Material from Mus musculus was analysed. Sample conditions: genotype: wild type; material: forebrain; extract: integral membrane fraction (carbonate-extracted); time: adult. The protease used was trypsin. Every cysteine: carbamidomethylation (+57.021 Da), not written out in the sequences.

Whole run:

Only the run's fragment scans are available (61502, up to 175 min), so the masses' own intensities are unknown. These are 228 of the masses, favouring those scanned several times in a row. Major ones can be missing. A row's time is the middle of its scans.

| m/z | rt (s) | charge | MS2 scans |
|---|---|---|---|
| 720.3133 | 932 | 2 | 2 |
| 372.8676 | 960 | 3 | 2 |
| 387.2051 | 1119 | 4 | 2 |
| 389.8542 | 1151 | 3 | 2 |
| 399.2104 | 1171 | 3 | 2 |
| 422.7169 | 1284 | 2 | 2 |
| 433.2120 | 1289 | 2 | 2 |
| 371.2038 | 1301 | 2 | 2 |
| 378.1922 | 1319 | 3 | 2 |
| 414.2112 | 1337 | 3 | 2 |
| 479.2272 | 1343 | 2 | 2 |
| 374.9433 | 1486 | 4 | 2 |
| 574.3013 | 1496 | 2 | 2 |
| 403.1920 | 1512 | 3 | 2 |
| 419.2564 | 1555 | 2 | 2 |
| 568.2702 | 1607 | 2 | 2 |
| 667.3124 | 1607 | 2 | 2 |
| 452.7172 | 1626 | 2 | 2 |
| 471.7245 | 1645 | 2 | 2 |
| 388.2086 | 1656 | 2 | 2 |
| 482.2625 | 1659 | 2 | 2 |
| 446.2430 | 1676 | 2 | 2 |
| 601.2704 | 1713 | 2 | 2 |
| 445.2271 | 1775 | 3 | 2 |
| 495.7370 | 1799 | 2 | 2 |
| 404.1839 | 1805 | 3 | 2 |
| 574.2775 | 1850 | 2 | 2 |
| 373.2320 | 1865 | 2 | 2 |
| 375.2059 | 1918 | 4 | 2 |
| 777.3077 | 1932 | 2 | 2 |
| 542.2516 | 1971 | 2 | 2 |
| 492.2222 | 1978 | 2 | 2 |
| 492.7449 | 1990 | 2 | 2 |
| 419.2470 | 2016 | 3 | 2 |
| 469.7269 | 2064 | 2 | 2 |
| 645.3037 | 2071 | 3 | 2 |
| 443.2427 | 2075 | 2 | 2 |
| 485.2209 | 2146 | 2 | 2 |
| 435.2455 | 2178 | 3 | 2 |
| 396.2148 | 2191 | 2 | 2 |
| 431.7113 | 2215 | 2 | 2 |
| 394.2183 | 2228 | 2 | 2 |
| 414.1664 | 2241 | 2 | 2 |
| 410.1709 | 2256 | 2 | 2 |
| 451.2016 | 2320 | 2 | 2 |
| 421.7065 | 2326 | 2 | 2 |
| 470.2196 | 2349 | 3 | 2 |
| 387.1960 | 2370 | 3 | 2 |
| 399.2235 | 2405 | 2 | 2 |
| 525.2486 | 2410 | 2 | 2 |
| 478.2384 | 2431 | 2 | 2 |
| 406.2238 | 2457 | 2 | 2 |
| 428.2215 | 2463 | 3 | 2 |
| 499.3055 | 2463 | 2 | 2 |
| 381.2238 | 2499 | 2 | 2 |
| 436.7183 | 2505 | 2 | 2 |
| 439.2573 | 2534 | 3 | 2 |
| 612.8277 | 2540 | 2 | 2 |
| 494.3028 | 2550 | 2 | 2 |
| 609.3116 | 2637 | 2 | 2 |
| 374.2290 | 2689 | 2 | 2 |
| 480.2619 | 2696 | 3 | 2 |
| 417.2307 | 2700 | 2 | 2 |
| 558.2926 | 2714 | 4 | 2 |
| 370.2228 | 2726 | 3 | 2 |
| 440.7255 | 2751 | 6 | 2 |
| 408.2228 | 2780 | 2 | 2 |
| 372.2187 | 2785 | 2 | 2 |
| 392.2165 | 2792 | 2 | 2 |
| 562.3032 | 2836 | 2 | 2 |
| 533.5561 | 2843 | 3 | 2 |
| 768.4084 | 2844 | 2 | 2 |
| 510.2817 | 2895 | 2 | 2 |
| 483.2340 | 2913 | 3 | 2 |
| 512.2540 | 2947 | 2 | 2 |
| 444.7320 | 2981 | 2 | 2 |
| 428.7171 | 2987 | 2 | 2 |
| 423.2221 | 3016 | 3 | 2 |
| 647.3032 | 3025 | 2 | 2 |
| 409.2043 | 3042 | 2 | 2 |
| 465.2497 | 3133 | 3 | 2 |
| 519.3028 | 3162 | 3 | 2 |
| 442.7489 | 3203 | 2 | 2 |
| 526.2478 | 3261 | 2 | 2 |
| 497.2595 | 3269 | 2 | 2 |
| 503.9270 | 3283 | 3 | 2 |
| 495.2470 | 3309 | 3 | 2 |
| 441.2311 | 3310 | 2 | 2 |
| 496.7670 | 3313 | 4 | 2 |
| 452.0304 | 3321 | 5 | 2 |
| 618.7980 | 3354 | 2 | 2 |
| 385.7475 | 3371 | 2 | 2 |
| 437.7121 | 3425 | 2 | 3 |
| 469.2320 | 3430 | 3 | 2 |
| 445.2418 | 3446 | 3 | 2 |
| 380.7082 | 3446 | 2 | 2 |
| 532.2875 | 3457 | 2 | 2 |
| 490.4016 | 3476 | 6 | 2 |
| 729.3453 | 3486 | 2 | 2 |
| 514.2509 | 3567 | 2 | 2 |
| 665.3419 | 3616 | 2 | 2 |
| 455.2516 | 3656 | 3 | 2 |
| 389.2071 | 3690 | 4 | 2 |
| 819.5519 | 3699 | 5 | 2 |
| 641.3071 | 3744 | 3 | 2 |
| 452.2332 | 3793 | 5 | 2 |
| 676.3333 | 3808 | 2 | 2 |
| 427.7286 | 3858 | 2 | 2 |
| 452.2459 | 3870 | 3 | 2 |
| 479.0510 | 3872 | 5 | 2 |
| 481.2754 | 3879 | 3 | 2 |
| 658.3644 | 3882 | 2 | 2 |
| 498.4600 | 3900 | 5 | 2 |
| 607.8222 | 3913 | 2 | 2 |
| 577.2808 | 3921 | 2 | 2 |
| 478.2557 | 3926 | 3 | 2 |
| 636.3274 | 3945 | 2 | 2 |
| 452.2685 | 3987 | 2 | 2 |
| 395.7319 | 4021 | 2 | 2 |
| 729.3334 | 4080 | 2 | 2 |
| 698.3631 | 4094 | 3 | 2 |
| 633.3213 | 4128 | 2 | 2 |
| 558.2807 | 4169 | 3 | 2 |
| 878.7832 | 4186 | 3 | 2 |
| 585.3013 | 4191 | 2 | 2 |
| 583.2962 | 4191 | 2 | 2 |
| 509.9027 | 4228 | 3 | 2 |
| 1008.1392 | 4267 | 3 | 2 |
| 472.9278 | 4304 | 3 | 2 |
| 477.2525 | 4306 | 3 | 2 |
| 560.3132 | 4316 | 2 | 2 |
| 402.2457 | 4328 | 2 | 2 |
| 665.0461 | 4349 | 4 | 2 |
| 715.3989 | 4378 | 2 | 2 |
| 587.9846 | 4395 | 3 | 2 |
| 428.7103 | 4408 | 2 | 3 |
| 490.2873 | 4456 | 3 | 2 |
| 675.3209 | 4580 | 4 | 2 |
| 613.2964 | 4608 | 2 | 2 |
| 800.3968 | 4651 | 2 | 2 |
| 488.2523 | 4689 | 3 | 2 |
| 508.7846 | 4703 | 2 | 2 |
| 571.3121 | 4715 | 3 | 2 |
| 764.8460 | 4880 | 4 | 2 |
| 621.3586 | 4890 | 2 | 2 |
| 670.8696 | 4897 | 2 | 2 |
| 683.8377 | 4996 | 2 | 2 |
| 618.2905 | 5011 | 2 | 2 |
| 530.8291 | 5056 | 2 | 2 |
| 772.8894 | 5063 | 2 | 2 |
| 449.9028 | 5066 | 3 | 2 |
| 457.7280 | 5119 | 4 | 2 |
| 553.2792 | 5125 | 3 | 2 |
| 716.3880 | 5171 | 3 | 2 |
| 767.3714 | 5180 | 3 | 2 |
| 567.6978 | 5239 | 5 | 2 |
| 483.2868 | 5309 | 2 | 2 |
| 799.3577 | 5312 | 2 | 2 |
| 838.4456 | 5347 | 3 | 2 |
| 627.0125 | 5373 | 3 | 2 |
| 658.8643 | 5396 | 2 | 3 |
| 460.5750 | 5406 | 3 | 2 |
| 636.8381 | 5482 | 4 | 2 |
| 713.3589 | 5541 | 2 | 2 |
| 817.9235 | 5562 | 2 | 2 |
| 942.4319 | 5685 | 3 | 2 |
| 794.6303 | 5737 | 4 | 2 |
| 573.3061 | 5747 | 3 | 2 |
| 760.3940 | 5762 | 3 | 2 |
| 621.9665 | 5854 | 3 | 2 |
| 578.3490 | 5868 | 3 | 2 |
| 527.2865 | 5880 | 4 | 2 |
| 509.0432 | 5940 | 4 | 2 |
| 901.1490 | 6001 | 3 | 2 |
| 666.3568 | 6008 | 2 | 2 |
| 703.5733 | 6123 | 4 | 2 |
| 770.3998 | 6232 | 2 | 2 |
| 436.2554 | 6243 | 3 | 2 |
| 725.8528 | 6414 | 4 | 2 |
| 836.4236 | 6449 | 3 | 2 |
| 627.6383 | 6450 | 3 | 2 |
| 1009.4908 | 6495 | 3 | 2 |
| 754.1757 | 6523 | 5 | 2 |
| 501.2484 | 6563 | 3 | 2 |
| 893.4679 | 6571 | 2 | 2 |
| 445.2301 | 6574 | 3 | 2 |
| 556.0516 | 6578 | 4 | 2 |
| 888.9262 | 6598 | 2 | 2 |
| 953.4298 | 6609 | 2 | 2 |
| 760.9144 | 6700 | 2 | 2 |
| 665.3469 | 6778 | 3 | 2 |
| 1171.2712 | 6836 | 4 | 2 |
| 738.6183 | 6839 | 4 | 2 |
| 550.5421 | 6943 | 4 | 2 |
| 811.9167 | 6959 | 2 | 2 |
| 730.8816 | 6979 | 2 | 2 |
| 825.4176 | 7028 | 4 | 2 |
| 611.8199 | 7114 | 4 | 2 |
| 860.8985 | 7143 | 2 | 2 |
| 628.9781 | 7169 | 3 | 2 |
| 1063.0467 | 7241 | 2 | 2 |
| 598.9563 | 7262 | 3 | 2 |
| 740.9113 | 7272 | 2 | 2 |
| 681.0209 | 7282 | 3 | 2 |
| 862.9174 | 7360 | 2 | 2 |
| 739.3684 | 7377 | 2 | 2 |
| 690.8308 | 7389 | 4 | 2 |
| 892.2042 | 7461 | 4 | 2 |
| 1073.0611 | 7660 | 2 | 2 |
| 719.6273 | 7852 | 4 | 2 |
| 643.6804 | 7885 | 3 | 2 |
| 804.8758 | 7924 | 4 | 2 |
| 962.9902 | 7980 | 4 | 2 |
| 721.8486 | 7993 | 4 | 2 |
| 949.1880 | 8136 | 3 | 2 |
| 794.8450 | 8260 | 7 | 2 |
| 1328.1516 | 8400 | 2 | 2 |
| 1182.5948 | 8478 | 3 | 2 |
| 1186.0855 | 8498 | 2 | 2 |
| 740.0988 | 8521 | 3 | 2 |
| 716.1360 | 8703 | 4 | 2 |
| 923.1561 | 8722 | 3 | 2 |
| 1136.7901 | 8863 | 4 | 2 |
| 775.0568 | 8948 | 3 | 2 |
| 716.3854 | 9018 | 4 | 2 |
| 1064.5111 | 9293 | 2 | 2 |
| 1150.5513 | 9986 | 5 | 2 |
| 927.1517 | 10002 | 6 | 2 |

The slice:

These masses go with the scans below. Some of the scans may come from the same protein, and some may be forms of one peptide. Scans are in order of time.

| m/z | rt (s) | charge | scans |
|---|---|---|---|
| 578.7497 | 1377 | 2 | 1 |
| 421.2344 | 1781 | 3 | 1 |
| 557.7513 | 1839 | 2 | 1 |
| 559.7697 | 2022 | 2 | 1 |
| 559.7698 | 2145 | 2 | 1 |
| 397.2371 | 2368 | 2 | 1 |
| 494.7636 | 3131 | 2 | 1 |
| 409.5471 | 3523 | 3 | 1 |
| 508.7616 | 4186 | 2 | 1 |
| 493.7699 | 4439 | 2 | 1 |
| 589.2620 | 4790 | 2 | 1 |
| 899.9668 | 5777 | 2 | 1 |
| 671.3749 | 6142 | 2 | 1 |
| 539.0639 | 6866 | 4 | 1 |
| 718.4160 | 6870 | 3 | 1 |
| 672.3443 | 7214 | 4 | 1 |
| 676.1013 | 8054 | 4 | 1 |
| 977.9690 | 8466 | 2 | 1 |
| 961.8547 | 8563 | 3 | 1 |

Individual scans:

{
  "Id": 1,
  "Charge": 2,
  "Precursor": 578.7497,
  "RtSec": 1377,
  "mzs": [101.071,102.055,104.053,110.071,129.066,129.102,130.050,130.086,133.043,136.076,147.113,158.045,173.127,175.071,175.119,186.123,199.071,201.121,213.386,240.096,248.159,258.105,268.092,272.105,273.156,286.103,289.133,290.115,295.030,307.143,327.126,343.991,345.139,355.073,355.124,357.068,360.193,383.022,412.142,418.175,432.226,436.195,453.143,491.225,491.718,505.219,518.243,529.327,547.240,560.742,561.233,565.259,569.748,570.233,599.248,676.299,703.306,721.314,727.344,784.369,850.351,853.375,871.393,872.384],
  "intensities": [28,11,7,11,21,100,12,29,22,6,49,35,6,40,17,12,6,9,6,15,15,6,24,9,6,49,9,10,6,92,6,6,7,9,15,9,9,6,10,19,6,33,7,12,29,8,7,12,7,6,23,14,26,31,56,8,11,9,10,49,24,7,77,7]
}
Peak assignments: 101.07 = immonium Q, 102.06 = immonium E, 129.10 = y1-H2O, 130.05 = a1, 130.09 = y1-NH3, 133.04 = immonium C(cam), 136.08 = immonium Y, 147.11 = y1, 158.05 = b1, 186.12 = GK internal, 258.11 = a2, 268.09 = b2-H2O, 273.16 = SGK internal, 286.10 = b2, 289.13 = y2-H2O, 290.12 = y2-NH3, 307.14 = y2, 345.14 = a3, 355.12 = b3-H2O, 412.14 = b4-H2O, 418.18 = y3-H2O, 453.14 = YEC internal, 491.23 = y8-H2O^2, 491.72 = y8-NH3^2, 569.75 = precursor-H2O^2, 570.23 = precursor-NH3^2, 599.25 = y4, 703.31 = b6-H2O, 721.31 = b6, 727.34 = y5, 784.37 = y6, 850.35 = b7, 871.39 = y7
Leading candidate: [Formyl]-EQSGKYECK
Assignment confidence: 90%

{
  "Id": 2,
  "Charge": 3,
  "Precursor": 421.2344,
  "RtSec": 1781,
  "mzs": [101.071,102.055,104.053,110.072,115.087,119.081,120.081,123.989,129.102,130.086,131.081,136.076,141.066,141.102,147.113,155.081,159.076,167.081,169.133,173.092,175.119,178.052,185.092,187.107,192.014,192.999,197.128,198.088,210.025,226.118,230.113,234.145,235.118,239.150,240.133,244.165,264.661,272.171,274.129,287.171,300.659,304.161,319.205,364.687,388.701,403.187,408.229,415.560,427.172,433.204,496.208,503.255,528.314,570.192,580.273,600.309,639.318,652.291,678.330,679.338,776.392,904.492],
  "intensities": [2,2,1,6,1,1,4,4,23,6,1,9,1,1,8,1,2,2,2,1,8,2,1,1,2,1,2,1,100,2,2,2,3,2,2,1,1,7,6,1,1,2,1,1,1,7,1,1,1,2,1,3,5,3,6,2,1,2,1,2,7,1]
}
Peak assignments: 101.07 = immonium Q, 102.06 = immonium E, 120.08 = immonium F, 175.12 = y1, 304.16 = y2, 388.70 = y6^2, 415.56 = precursor-NH3^3, 433.20 = y3, 580.27 = y4, 679.34 = y5, 776.39 = y6, 904.49 = y7
Leading candidate: KTQKPVFEER
Assignment confidence: 90%

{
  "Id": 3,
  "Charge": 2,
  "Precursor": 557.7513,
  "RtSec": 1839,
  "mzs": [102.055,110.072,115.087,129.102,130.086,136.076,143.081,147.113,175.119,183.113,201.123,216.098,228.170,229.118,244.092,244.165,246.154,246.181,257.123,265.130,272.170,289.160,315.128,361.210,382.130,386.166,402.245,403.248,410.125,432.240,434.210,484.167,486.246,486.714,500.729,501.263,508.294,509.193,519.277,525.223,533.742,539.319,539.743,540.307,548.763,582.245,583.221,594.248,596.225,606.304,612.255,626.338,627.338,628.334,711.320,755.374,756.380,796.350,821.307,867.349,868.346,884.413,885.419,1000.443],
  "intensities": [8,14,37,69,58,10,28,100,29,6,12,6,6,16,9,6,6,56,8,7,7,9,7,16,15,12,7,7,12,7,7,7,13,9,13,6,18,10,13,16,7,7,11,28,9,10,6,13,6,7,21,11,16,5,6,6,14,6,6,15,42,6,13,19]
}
Peak assignments: 115.09 = a2, 129.10 = y1-H2O, 130.09 = y1-NH3, 143.08 = b2, 147.11 = y1, 228.17 = y2-H2O, 246.18 = y2, 257.12 = b3, 361.21 = y3, 382.13 = a4, 410.13 = b4, 432.24 = y4, 486.71 = y9^2, 501.26 = y5-H2O, 509.19 = b5, 519.28 = y5, 596.23 = b6, 606.30 = y6
Leading candidate: AANEVSSADVK plus an aluminium ion in place of three protons (+23.958 Da), site not determined
Assignment confidence: 90%

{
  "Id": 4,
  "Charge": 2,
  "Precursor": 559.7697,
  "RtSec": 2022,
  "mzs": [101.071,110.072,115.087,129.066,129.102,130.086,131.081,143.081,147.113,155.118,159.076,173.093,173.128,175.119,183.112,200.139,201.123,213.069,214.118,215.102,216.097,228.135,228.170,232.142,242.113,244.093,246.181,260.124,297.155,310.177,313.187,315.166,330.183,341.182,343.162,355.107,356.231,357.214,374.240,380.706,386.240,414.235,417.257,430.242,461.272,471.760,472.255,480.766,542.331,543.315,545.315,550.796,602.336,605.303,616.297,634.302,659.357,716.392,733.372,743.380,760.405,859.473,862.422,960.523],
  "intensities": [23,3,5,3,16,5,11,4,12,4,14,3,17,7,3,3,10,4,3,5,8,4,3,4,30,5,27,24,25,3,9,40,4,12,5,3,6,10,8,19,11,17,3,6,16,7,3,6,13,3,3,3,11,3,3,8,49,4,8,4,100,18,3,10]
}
Peak assignments: 115.09 = a2, 129.10 = y1-H2O, 130.09 = y1-NH3, 143.08 = b2, 147.11 = y1, 228.17 = y2-H2O, 246.18 = y2, 414.24 = y4-H2O, 616.30 = y6-H2O, 634.30 = y6, 733.37 = y7, 862.42 = y8
Leading candidate: AANEVS[Formyl]SADVK
Assignment confidence: 20%
Alternative assignments: AANEVSS[Formyl]ADVK, 20%; other, 60%
Same sequence; the site is what is uncertain.

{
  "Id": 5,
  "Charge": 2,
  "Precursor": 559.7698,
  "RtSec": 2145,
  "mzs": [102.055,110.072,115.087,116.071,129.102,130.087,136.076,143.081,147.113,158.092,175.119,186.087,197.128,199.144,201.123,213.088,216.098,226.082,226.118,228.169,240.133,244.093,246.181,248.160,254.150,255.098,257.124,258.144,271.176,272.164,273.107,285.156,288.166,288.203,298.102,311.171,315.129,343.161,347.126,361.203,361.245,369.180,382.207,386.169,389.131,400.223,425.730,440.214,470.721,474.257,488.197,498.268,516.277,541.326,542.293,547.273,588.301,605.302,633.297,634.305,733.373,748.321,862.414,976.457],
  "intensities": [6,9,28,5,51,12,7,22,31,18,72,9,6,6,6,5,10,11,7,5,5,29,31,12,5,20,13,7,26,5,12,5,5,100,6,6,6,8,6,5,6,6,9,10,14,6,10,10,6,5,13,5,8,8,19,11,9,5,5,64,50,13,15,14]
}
Relative to scan 3, this peptide measures about 4.04 Da heavier. The peaks in common include scan 3's b2, b3, y1 and y2.
Peak assignments: 102.06 = immonium E, 115.09 = a2, 129.10 = y1-H2O, 130.09 = y1-NH3, 143.08 = b2, 147.11 = y1, 228.17 = y2-H2O, 246.18 = y2, 257.12 = b3, 315.13 = ANE internal, 343.16 = NEV internal, 386.17 = b4, 389.13 = SS[Formyl]AD internal, 547.27 = y5, 634.31 = y6, 733.37 = y7, 862.41 = y8, 976.46 = y9
Leading candidate: AANEVSS[Formyl]ADVK
Assignment confidence: 80%
Alternative assignments: AANEVS[Formyl]SADVK, 5%; other, 15%
Same sequence; the site is what is uncertain.

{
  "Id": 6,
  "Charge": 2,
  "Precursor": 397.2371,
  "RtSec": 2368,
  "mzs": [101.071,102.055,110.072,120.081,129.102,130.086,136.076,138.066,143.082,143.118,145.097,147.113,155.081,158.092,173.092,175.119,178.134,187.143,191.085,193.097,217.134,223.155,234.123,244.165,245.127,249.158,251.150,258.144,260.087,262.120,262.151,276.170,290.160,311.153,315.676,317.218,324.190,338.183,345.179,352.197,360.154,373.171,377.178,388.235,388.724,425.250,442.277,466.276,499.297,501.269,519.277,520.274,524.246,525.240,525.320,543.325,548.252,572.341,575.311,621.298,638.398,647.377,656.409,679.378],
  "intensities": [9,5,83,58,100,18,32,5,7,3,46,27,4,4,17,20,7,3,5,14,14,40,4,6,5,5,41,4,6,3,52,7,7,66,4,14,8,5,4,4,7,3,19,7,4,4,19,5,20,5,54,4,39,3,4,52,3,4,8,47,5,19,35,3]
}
Peak assignments: 110.07 = immonium H, 158.09 = y1-NH3, 175.12 = y1, 223.16 = a2, 251.15 = b2, 352.20 = b3, 388.24 = precursor-H2O^2, 388.72 = precursor-NH3^2, 425.25 = y4-NH3, 442.28 = y4, 525.32 = y5-H2O, 543.33 = y5, 638.40 = y6-H2O, 656.41 = y6
Leading candidate: HLTPLGR
Assignment confidence: 98%

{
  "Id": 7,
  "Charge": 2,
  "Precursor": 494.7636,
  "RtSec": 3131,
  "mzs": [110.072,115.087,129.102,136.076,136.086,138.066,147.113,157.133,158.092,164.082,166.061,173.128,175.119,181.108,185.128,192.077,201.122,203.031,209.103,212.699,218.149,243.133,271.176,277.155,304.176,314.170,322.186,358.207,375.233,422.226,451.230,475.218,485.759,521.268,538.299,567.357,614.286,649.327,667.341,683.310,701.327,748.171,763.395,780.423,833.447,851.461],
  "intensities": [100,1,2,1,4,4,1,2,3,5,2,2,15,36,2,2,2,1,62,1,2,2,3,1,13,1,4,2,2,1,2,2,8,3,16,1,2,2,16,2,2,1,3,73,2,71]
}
Peak assignments: 110.07 = immonium H, 136.08 = immonium Y, 157.13 = AL-CO internal, 158.09 = y1-NH3, 173.13 = SL-CO internal, 175.12 = y1, 181.11 = a2, 185.13 = AL internal, 201.12 = SL internal, 209.10 = b2, 243.13 = LE internal, 271.18 = y2-NH3, 304.18 = b3-H2O, 314.17 = ALE internal, 322.19 = b3, 358.21 = y3-NH3, 375.23 = y3, 451.23 = b4, 485.76 = precursor-H2O^2, 521.27 = y4-NH3, 538.30 = y4, 614.29 = b5, 649.33 = y5-H2O, 667.34 = y5, 683.31 = b6-H2O, 701.33 = b6, 763.40 = y6-NH3, 780.42 = y6, 833.45 = y7-H2O, 851.46 = y7
Leading candidate: HALEYSLR
Assignment confidence: 99%

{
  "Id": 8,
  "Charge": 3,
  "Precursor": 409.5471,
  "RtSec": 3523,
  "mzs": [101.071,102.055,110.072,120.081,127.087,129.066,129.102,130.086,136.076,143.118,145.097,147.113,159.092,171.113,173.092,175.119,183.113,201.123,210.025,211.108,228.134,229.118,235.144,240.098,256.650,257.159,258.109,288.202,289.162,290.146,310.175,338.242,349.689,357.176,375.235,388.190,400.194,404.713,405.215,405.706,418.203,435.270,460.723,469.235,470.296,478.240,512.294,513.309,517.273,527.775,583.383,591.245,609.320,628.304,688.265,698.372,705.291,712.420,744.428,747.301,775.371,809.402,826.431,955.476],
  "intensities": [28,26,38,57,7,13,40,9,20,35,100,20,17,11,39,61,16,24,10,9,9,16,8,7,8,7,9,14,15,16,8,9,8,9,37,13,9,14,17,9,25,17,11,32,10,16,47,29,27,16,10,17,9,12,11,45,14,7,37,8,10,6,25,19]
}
Peak assignments: 101.07 = immonium Q, 102.06 = immonium E, 110.07 = immonium H, 143.12 = AV-CO internal, 145.10 = a2, 159.09 = immonium W, 171.11 = AV internal, 173.09 = b2, 175.12 = y1, 183.11 = SL-H2O internal, 201.12 = SL internal, 211.11 = VE-H2O internal, 229.12 = VE internal, 240.10 = EQ-H2O internal, 256.65 = y4^2, 258.11 = EQ internal, 288.20 = y2, 349.69 = y5^2, 357.18 = VEQ internal, 375.24 = y3, 404.71 = y6-H2O^2, 469.24 = y7-H2O^2, 478.24 = y7^2, 512.29 = y4, 527.78 = y8^2, 698.37 = y5, 809.40 = y6-NH3, 826.43 = y6, 955.48 = y7
Leading candidate: TAVEQWHSLR
Assignment confidence: 99%

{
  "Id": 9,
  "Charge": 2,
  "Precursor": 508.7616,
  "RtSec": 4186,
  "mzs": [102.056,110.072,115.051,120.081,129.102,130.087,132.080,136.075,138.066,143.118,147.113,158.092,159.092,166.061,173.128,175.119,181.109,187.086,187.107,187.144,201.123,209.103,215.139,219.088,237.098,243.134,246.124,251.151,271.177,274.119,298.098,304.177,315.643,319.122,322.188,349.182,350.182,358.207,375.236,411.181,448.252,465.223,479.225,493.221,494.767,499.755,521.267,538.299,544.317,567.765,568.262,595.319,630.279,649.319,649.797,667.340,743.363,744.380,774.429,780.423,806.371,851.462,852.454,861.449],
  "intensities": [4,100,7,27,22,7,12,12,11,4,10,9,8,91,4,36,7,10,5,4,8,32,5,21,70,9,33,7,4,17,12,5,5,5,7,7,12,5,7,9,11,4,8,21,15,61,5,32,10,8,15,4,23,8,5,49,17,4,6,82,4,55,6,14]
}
Relative to scan 7, the neutral mass is about 28.00 Da heavier. Recurring here: that scan's y1, y3, y4, y5, y6 and y7. Shifted by that mass: that scan's b2 to 237.10, b3 to 350.18, b4 to 479.23.
Peak assignments: 102.06 = immonium E, 110.07 = immonium H, 136.08 = immonium Y, 138.07 = a1, 158.09 = y1-NH3, 166.06 = b1, 173.13 = SL-CO internal, 175.12 = y1, 201.12 = SL internal, 209.10 = a2, 215.14 = LE-CO internal, 219.09 = b2-H2O, 237.10 = b2, 243.13 = LE internal, 271.18 = y2-NH3, 322.19 = a3, 350.18 = b3, 358.21 = y3-NH3, 375.24 = y3, 479.23 = b4, 499.76 = precursor-H2O^2, 521.27 = y4-NH3, 538.30 = y4, 667.34 = y5, 780.42 = y6, 851.46 = y7
Leading candidate: [Formyl]-HALEYSLR
Assignment confidence: 90%

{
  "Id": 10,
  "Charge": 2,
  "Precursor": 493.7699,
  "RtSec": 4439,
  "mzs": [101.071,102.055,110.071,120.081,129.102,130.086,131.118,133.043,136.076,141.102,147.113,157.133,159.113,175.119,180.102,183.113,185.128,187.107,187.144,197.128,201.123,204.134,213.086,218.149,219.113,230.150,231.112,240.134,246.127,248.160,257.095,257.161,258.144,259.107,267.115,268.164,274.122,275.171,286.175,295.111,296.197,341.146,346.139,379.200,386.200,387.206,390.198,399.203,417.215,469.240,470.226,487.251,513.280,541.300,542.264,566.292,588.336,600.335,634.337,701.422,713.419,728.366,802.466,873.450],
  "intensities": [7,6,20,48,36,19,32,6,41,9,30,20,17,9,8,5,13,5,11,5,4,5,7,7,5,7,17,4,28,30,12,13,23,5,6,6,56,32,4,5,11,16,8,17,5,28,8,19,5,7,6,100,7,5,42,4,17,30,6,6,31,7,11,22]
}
Peak assignments: 101.07 = immonium Q, 129.10 = y1-H2O, 130.09 = y1-NH3, 133.04 = immonium C(cam), 147.11 = y1, 213.09 = PD internal, 246.13 = a2, 257.16 = y2-H2O, 258.14 = y2-NH3, 274.12 = b2, 275.17 = y2, 341.15 = PDQ internal, 387.21 = b3, 390.20 = y3, 469.24 = y4-H2O, 470.23 = y4-NH3, 487.25 = y4, 600.34 = y5, 713.42 = y6, 873.45 = y7
Leading candidate: ICLLPDQK
Assignment confidence: 99%

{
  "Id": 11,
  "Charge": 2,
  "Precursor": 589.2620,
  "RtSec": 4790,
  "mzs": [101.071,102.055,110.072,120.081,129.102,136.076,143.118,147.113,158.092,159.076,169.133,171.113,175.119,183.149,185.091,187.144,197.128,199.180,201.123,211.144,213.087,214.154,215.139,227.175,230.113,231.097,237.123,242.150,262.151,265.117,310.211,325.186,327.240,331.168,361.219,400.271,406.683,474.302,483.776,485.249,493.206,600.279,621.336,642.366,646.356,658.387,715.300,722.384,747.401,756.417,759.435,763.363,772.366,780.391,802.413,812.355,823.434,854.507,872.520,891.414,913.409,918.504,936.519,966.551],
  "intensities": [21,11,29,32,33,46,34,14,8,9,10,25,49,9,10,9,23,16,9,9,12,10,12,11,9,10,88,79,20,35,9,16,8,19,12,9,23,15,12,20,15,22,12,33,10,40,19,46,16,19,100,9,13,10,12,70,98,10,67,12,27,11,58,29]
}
Peak assignments: 120.08 = immonium F, 136.08 = immonium Y, 158.09 = y1-NH3, 175.12 = y1, 237.12 = a2, 265.12 = b2, 406.68 = y6^2, 485.25 = y3, 600.28 = y4, 715.30 = y5, 812.36 = y6, 913.41 = y7
Leading candidate: TYTPDDYFR
Assignment confidence: 99%
Likely co-fragmented peptide: GAILTTM[Oxidation]LVSR (2+), giving 242.15 = b3, 262.15 = y2, 361.22 = y3, 474.30 = y4, 621.34 = y5, 722.38 = y6, 823.43 = y7, 936.52 = y8

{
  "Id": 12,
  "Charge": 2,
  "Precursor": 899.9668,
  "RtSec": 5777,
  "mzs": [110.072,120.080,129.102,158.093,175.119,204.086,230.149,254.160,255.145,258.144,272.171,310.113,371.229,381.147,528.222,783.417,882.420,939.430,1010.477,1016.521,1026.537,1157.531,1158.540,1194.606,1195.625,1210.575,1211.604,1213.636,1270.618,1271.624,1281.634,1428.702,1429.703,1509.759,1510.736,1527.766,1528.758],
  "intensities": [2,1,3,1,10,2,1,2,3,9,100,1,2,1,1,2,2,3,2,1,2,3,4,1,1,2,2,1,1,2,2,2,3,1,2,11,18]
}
Peak assignments: 110.07 = immonium H, 120.08 = immonium F, 158.09 = y1-NH3, 175.12 = y1, 230.15 = a3, 254.16 = y2-H2O, 255.15 = y2-NH3, 258.14 = b3, 272.17 = y2, 310.11 = GHD internal, 371.23 = b4, 783.42 = b8, 1016.52 = y8, 1026.54 = b10, 1194.61 = b11-H2O, 1281.63 = y11, 1428.70 = y12, 1429.70 = y12 iso1, 1509.76 = b14-H2O, 1510.74 = b14-NH3, 1527.77 = b14, 1528.76 = b14 iso1
Leading candidate: SGIIFAGHDKWSLDPR
Assignment confidence: 99%

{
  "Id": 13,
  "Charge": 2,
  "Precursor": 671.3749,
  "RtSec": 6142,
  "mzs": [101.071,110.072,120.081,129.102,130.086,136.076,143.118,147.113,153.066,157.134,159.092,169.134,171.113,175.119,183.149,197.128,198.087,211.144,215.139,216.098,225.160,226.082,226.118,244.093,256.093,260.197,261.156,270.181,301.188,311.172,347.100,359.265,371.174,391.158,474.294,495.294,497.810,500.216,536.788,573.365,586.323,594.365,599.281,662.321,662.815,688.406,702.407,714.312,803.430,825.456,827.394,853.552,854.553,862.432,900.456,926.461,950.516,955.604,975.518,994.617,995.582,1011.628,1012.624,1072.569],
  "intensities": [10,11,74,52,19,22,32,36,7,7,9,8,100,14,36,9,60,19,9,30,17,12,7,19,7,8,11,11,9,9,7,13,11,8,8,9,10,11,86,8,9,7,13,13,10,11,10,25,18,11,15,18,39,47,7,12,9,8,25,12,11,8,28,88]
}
Peak assignments: 129.10 = y1-H2O, 130.09 = y1-NH3, 143.12 = a2, 147.11 = y1, 171.11 = b2, 270.18 = b3, 359.27 = y3, 371.17 = PLC internal, 474.29 = y4, 500.22 = PLCE internal, 536.79 = y9^2, 573.37 = y5, 586.32 = y10^2, 702.41 = y6, 714.31 = PLCEVD internal, 862.43 = y7, 975.52 = y8, 1072.57 = y9
Leading candidate: VAVPLCEVDLVK
Assignment confidence: 99%

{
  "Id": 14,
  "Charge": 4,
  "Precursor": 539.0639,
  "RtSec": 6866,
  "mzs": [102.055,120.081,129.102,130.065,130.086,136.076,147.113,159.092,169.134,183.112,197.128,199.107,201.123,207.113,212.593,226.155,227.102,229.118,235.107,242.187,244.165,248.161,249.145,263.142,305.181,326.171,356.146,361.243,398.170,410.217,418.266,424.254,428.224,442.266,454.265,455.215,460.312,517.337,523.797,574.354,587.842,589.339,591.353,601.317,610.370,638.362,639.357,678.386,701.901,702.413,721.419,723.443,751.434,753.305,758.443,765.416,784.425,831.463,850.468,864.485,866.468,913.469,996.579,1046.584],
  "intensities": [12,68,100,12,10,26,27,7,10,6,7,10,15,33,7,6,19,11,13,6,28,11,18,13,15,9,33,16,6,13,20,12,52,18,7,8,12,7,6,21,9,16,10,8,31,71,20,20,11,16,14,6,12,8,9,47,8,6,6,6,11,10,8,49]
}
Peak assignments: 102.06 = immonium E, 120.08 = immonium F, 129.10 = y1-H2O, 130.09 = y1-NH3, 147.11 = y1, 169.13 = PV-CO internal, 197.13 = PV internal, 201.12 = y2-NH3, 226.16 = KP internal, 229.12 = ID internal, 242.19 = IK internal, 263.14 = b5^2, 305.18 = y3, 326.17 = PVE internal, 410.22 = b4-H2O, 418.27 = y4, 428.22 = b4, 454.27 = DIKP internal, 517.34 = y5, 523.80 = y10^2, 574.35 = y6, 587.84 = y11^2, 610.37 = a6, 638.36 = b6, 701.90 = y13^2, 721.42 = y7, 751.43 = b7, 758.44 = y14^2, 850.47 = y8, 866.47 = b8, 1046.58 = y10
Leading candidate: RPSSPLIDIKPVEFGVLSAK
Assignment confidence: 99%
Likely co-fragmented peptide: SFYPEEVSSMVLTK (3+), giving 235.11 = b2, 248.16 = y2, 361.24 = y3, 398.17 = b3, 460.31 = y4, 591.35 = y5, 678.39 = y6, 753.31 = b6, 765.42 = y7, 864.49 = y8

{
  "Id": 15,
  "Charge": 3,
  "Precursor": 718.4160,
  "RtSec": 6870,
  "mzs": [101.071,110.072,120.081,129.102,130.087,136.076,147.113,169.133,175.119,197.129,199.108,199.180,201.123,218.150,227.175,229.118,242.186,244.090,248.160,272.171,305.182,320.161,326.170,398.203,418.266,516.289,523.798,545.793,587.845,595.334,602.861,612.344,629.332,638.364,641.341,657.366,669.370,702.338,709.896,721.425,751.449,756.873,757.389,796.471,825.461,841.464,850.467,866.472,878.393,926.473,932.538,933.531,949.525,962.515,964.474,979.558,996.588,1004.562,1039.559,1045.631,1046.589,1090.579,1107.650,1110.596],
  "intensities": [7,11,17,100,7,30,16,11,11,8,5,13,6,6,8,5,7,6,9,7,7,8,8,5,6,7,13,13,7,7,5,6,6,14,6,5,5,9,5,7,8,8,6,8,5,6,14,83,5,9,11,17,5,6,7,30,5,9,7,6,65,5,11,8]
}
Same neutral mass as scan 14, in a different charge state and at about the same time. The peaks in common include scan 14's y1, y3, y4, y7, y8, y10, y10^2 and y11^2.
Peak assignments: 120.08 = immonium F, 129.10 = y1-H2O, 130.09 = y1-NH3, 147.11 = y1, 169.13 = PV-CO internal, 197.13 = PV internal, 199.18 = LI-CO internal, 201.12 = y2-NH3, 218.15 = y2, 227.18 = LI internal, 229.12 = ID internal, 242.19 = IK internal, 305.18 = y3, 326.17 = PVE internal, 418.27 = y4, 523.80 = y10^2, 587.85 = y11^2, 602.86 = b11^2, 629.33 = PVEFGV internal, 638.36 = b6, 721.43 = y7, 751.45 = b7, 850.47 = y8, 866.47 = b8, 979.56 = b9, 1046.59 = y10, 1107.65 = b10
Leading candidate: RPSSPLIDIKPVEFGVLSAK
Assignment confidence: 99%

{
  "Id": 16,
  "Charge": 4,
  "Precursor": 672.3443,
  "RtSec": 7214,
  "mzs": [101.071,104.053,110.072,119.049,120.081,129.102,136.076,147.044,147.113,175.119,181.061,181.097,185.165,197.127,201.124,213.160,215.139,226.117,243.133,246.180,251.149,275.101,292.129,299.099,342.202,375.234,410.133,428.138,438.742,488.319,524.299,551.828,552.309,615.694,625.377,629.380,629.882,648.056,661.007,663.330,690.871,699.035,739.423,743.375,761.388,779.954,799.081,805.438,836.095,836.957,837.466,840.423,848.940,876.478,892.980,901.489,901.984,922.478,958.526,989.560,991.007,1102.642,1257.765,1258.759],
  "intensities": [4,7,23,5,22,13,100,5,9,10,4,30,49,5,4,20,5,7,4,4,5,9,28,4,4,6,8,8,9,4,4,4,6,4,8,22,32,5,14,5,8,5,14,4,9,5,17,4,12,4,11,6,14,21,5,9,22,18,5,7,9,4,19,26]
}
Peak assignments: 101.07 = immonium Q, 104.05 = immonium M, 110.07 = immonium H, 120.08 = immonium F, 136.08 = immonium Y, 175.12 = y1, 197.13 = LT-H2O internal, 201.12 = TV internal, 215.14 = LT internal, 251.15 = LH internal, 275.10 = b2-NH3, 292.13 = b2, 342.20 = DLL internal, 375.23 = y3, 438.74 = y7^2, 488.32 = y4, 551.83 = y9^2, 625.38 = y5, 661.01 = y16^3, 690.87 = y11^2, 739.42 = y6, 761.39 = y19^3, 799.08 = y20^3, 840.42 = y14-NH3^2, 848.94 = y14^2, 876.48 = y7, 922.48 = y15^2, 989.56 = y8, 991.01 = y16^2, 1102.64 = y9
Leading candidate: YQLGMLHFSTQYDLLHNHLTVR
Assignment confidence: 99%

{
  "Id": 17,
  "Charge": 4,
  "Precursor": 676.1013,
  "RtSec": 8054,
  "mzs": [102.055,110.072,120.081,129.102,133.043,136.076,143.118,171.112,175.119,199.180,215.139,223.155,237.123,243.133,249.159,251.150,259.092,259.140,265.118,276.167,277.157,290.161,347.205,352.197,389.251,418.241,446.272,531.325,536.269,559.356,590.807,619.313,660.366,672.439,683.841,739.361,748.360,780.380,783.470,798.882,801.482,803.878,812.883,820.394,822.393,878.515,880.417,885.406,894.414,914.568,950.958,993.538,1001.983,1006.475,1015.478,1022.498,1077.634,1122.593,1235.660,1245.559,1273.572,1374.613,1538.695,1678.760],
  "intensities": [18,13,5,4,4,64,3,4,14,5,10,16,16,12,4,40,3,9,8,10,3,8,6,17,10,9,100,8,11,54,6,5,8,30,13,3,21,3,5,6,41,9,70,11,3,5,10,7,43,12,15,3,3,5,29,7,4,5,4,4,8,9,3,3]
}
Relative to scan 6, this peptide measures about 1907.92 Da heavier. The peaks in common include scan 6's b2, b3 and y1.
Peak assignments: 102.06 = immonium E, 110.07 = immonium H, 120.08 = immonium F, 136.08 = immonium Y, 175.12 = y1, 215.14 = LT internal, 223.16 = a2, 243.13 = LE internal, 249.16 = YL-CO internal, 251.15 = b2, 259.09 = EE internal, 259.14 = y2-NH3, 276.17 = y2, 277.16 = YL internal, 352.20 = b3, 389.25 = y3, 446.27 = y4, 559.36 = y5, 590.81 = b10^2, 619.31 = b11^2, 672.44 = y6, 683.84 = b12^2, 739.36 = b13-H2O^2, 748.36 = b13^2, 783.47 = y7-H2O, 801.48 = y7, 803.88 = b14-H2O^2, 812.88 = b14^2, 885.41 = b15-H2O^2, 894.41 = b15^2, 914.57 = y8, 950.96 = b16^2, 1006.48 = b17-H2O^2, 1015.48 = b17^2, 1077.63 = y9
Leading candidate: HLTPLGREFEGEEEYLEILGITR
Assignment confidence: 99%
Likely co-fragmented peptide: VATLEQSYEALCELAATR (3+), giving 171.11 = b2, 347.21 = y3, 418.24 = y4, 531.33 = y5, 660.37 = y6, 820.39 = y7

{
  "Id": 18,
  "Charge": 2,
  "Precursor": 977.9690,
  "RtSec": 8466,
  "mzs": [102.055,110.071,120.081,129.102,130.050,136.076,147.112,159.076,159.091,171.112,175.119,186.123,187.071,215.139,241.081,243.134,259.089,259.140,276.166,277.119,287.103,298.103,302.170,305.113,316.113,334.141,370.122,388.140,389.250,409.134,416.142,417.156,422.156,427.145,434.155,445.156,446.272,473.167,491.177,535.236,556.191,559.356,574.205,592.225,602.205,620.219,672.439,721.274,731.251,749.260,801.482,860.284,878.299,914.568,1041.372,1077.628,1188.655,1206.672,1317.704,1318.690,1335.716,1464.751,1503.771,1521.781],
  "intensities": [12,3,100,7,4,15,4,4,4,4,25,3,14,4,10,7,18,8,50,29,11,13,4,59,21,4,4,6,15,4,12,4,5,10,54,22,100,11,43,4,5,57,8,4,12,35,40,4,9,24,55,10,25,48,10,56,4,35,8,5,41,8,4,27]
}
Compared with scan 17, this peptide measures about 746.45 Da lighter. The peaks in common include that scan's y2, y3, y4, y5, y6, y7, y8 and y9.
Peak assignments: 102.06 = immonium E, 120.08 = immonium F, 130.05 = a1, 136.08 = immonium Y, 159.08 = EG-CO internal, 171.11 = LG internal, 175.12 = y1, 187.07 = EG internal, 215.14 = IT internal, 243.13 = LE internal, 259.14 = y2-NH3, 276.17 = y2, 277.12 = a2, 287.10 = b2-H2O, 298.10 = EGE-H2O internal, 305.11 = b2, 316.11 = EGE internal, 334.14 = FEG internal, 389.25 = y3, 416.14 = b3-H2O, 422.16 = EEY internal, 434.16 = b3, 445.16 = EGEE internal, 446.27 = y4, 473.17 = b4-H2O, 491.18 = b4, 535.24 = EEYL internal, 559.36 = y5, 592.23 = a5, 602.21 = b5-H2O, 620.22 = b5, 672.44 = y6, 731.25 = b6-H2O, 749.26 = b6, 801.48 = y7, 878.30 = b7, 914.57 = y8, 1041.37 = b8, 1077.63 = y9, 1188.66 = y10-H2O, 1206.67 = y10, 1317.70 = y11-H2O, 1318.69 = y11-NH3, 1335.72 = y11, 1464.75 = y12, 1503.77 = y13-H2O, 1521.78 = y13
Leading candidate: [Formyl]-EFEGEEEYLEILGITR
Assignment confidence: 90%

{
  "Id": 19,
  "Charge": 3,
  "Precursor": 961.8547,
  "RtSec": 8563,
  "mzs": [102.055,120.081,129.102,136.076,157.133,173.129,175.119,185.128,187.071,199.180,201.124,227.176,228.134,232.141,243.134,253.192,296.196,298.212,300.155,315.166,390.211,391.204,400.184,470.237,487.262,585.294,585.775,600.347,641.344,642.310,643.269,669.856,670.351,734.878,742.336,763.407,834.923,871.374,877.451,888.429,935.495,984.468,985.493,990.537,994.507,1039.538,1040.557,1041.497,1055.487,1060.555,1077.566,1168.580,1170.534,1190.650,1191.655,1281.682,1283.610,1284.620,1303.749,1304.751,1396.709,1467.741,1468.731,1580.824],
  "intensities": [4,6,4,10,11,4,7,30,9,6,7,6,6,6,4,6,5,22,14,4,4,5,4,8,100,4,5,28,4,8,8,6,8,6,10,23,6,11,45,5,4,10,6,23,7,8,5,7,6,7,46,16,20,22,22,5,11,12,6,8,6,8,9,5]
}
Peak assignments: 102.06 = immonium E, 136.08 = immonium Y, 157.13 = a2, 173.13 = LS-CO internal, 175.12 = y1, 185.13 = b2, 187.07 = GE internal, 199.18 = LI-CO internal, 201.12 = LS internal, 227.18 = LI internal, 228.13 = LN internal, 232.14 = y2, 243.13 = EL internal, 298.21 = b3, 300.16 = ELG internal, 315.17 = SLN internal, 390.21 = y4, 400.18 = PSSQ internal, 470.24 = y5-NH3, 487.26 = y5, 600.35 = y6, 643.27 = PSSQNE internal, 763.41 = y7, 877.45 = y8, 990.54 = y9, 1039.54 = b10, 1060.56 = y10-NH3, 1077.57 = y10, 1168.58 = b11, 1190.65 = y11, 1191.66 = y11 iso1, 1281.68 = b12, 1303.75 = y12, 1304.75 = y12 iso1, 1467.74 = b14, 1580.82 = b15
Leading candidate: ALIPSSQNEVELGELLLSLNYLPSAGR
Assignment confidence: 99%

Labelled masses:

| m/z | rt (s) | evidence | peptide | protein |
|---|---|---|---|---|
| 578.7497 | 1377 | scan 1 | [Formyl]-EQSGKYECK | Lsamp |
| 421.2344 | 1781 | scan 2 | KTQKPVFEER | Syt17 |
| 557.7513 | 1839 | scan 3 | AANEVSSADVK with an aluminium ion in place of three protons (+23.958 Da); the site is not settled | Lsamp |
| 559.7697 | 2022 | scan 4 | AANEVS[Formyl]SADVK (only a guess) | Lsamp, if the peptide is right |
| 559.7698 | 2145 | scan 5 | AANEVSS[Formyl]ADVK (site uncertain) | Lsamp |
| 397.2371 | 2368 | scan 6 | HLTPLGR | Lsamp |
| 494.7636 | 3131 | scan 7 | HALEYSLR | Lsamp |
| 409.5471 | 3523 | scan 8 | TAVEQWHSLR | Syt17 |
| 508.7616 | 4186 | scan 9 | [Formyl]-HALEYSLR | Lsamp |
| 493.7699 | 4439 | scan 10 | ICLLPDQK | Syt17 |
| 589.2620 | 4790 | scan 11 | TYTPDDYFR | Syt17 |
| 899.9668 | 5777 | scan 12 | SGIIFAGHDKWSLDPR | Lsamp |
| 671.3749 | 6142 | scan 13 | VAVPLCEVDLVK | Syt17 |
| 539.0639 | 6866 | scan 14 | RPSSPLIDIKPVEFGVLSAK | Syt17 |
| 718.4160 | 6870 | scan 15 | RPSSPLIDIKPVEFGVLSAK | Syt17 |
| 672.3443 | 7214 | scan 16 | YQLGMLHFSTQYDLLHNHLTVR | Syt17 |
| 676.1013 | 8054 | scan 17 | HLTPLGREFEGEEEYLEILGITR | Lsamp |
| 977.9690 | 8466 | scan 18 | [Formyl]-EFEGEEEYLEILGITR | Lsamp |
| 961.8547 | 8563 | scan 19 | ALIPSSQNEVELGELLLSLNYLPSAGR | Syt17 |

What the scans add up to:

- Scans 1, 3, 5, 6, 7, 9, 12, 17 and 18: 7 peptides of Limbic system-associated membrane protein (Lsamp, Q8BLK3). These scans cover residues 68-83, 90-97 and 167-209 of its 341 residues. Scan 4 may belong here too.
- Scans 2, 8, 10, 11, 13, 14, 15, 16 and 19: 8 peptides of Synaptotagmin-17 (Syt17, Q920M7). These scans cover residues 112-131, 143-151, 179-200, 229-236, 246-255, 289-300, 307-333 and 445-454 of its 470 residues.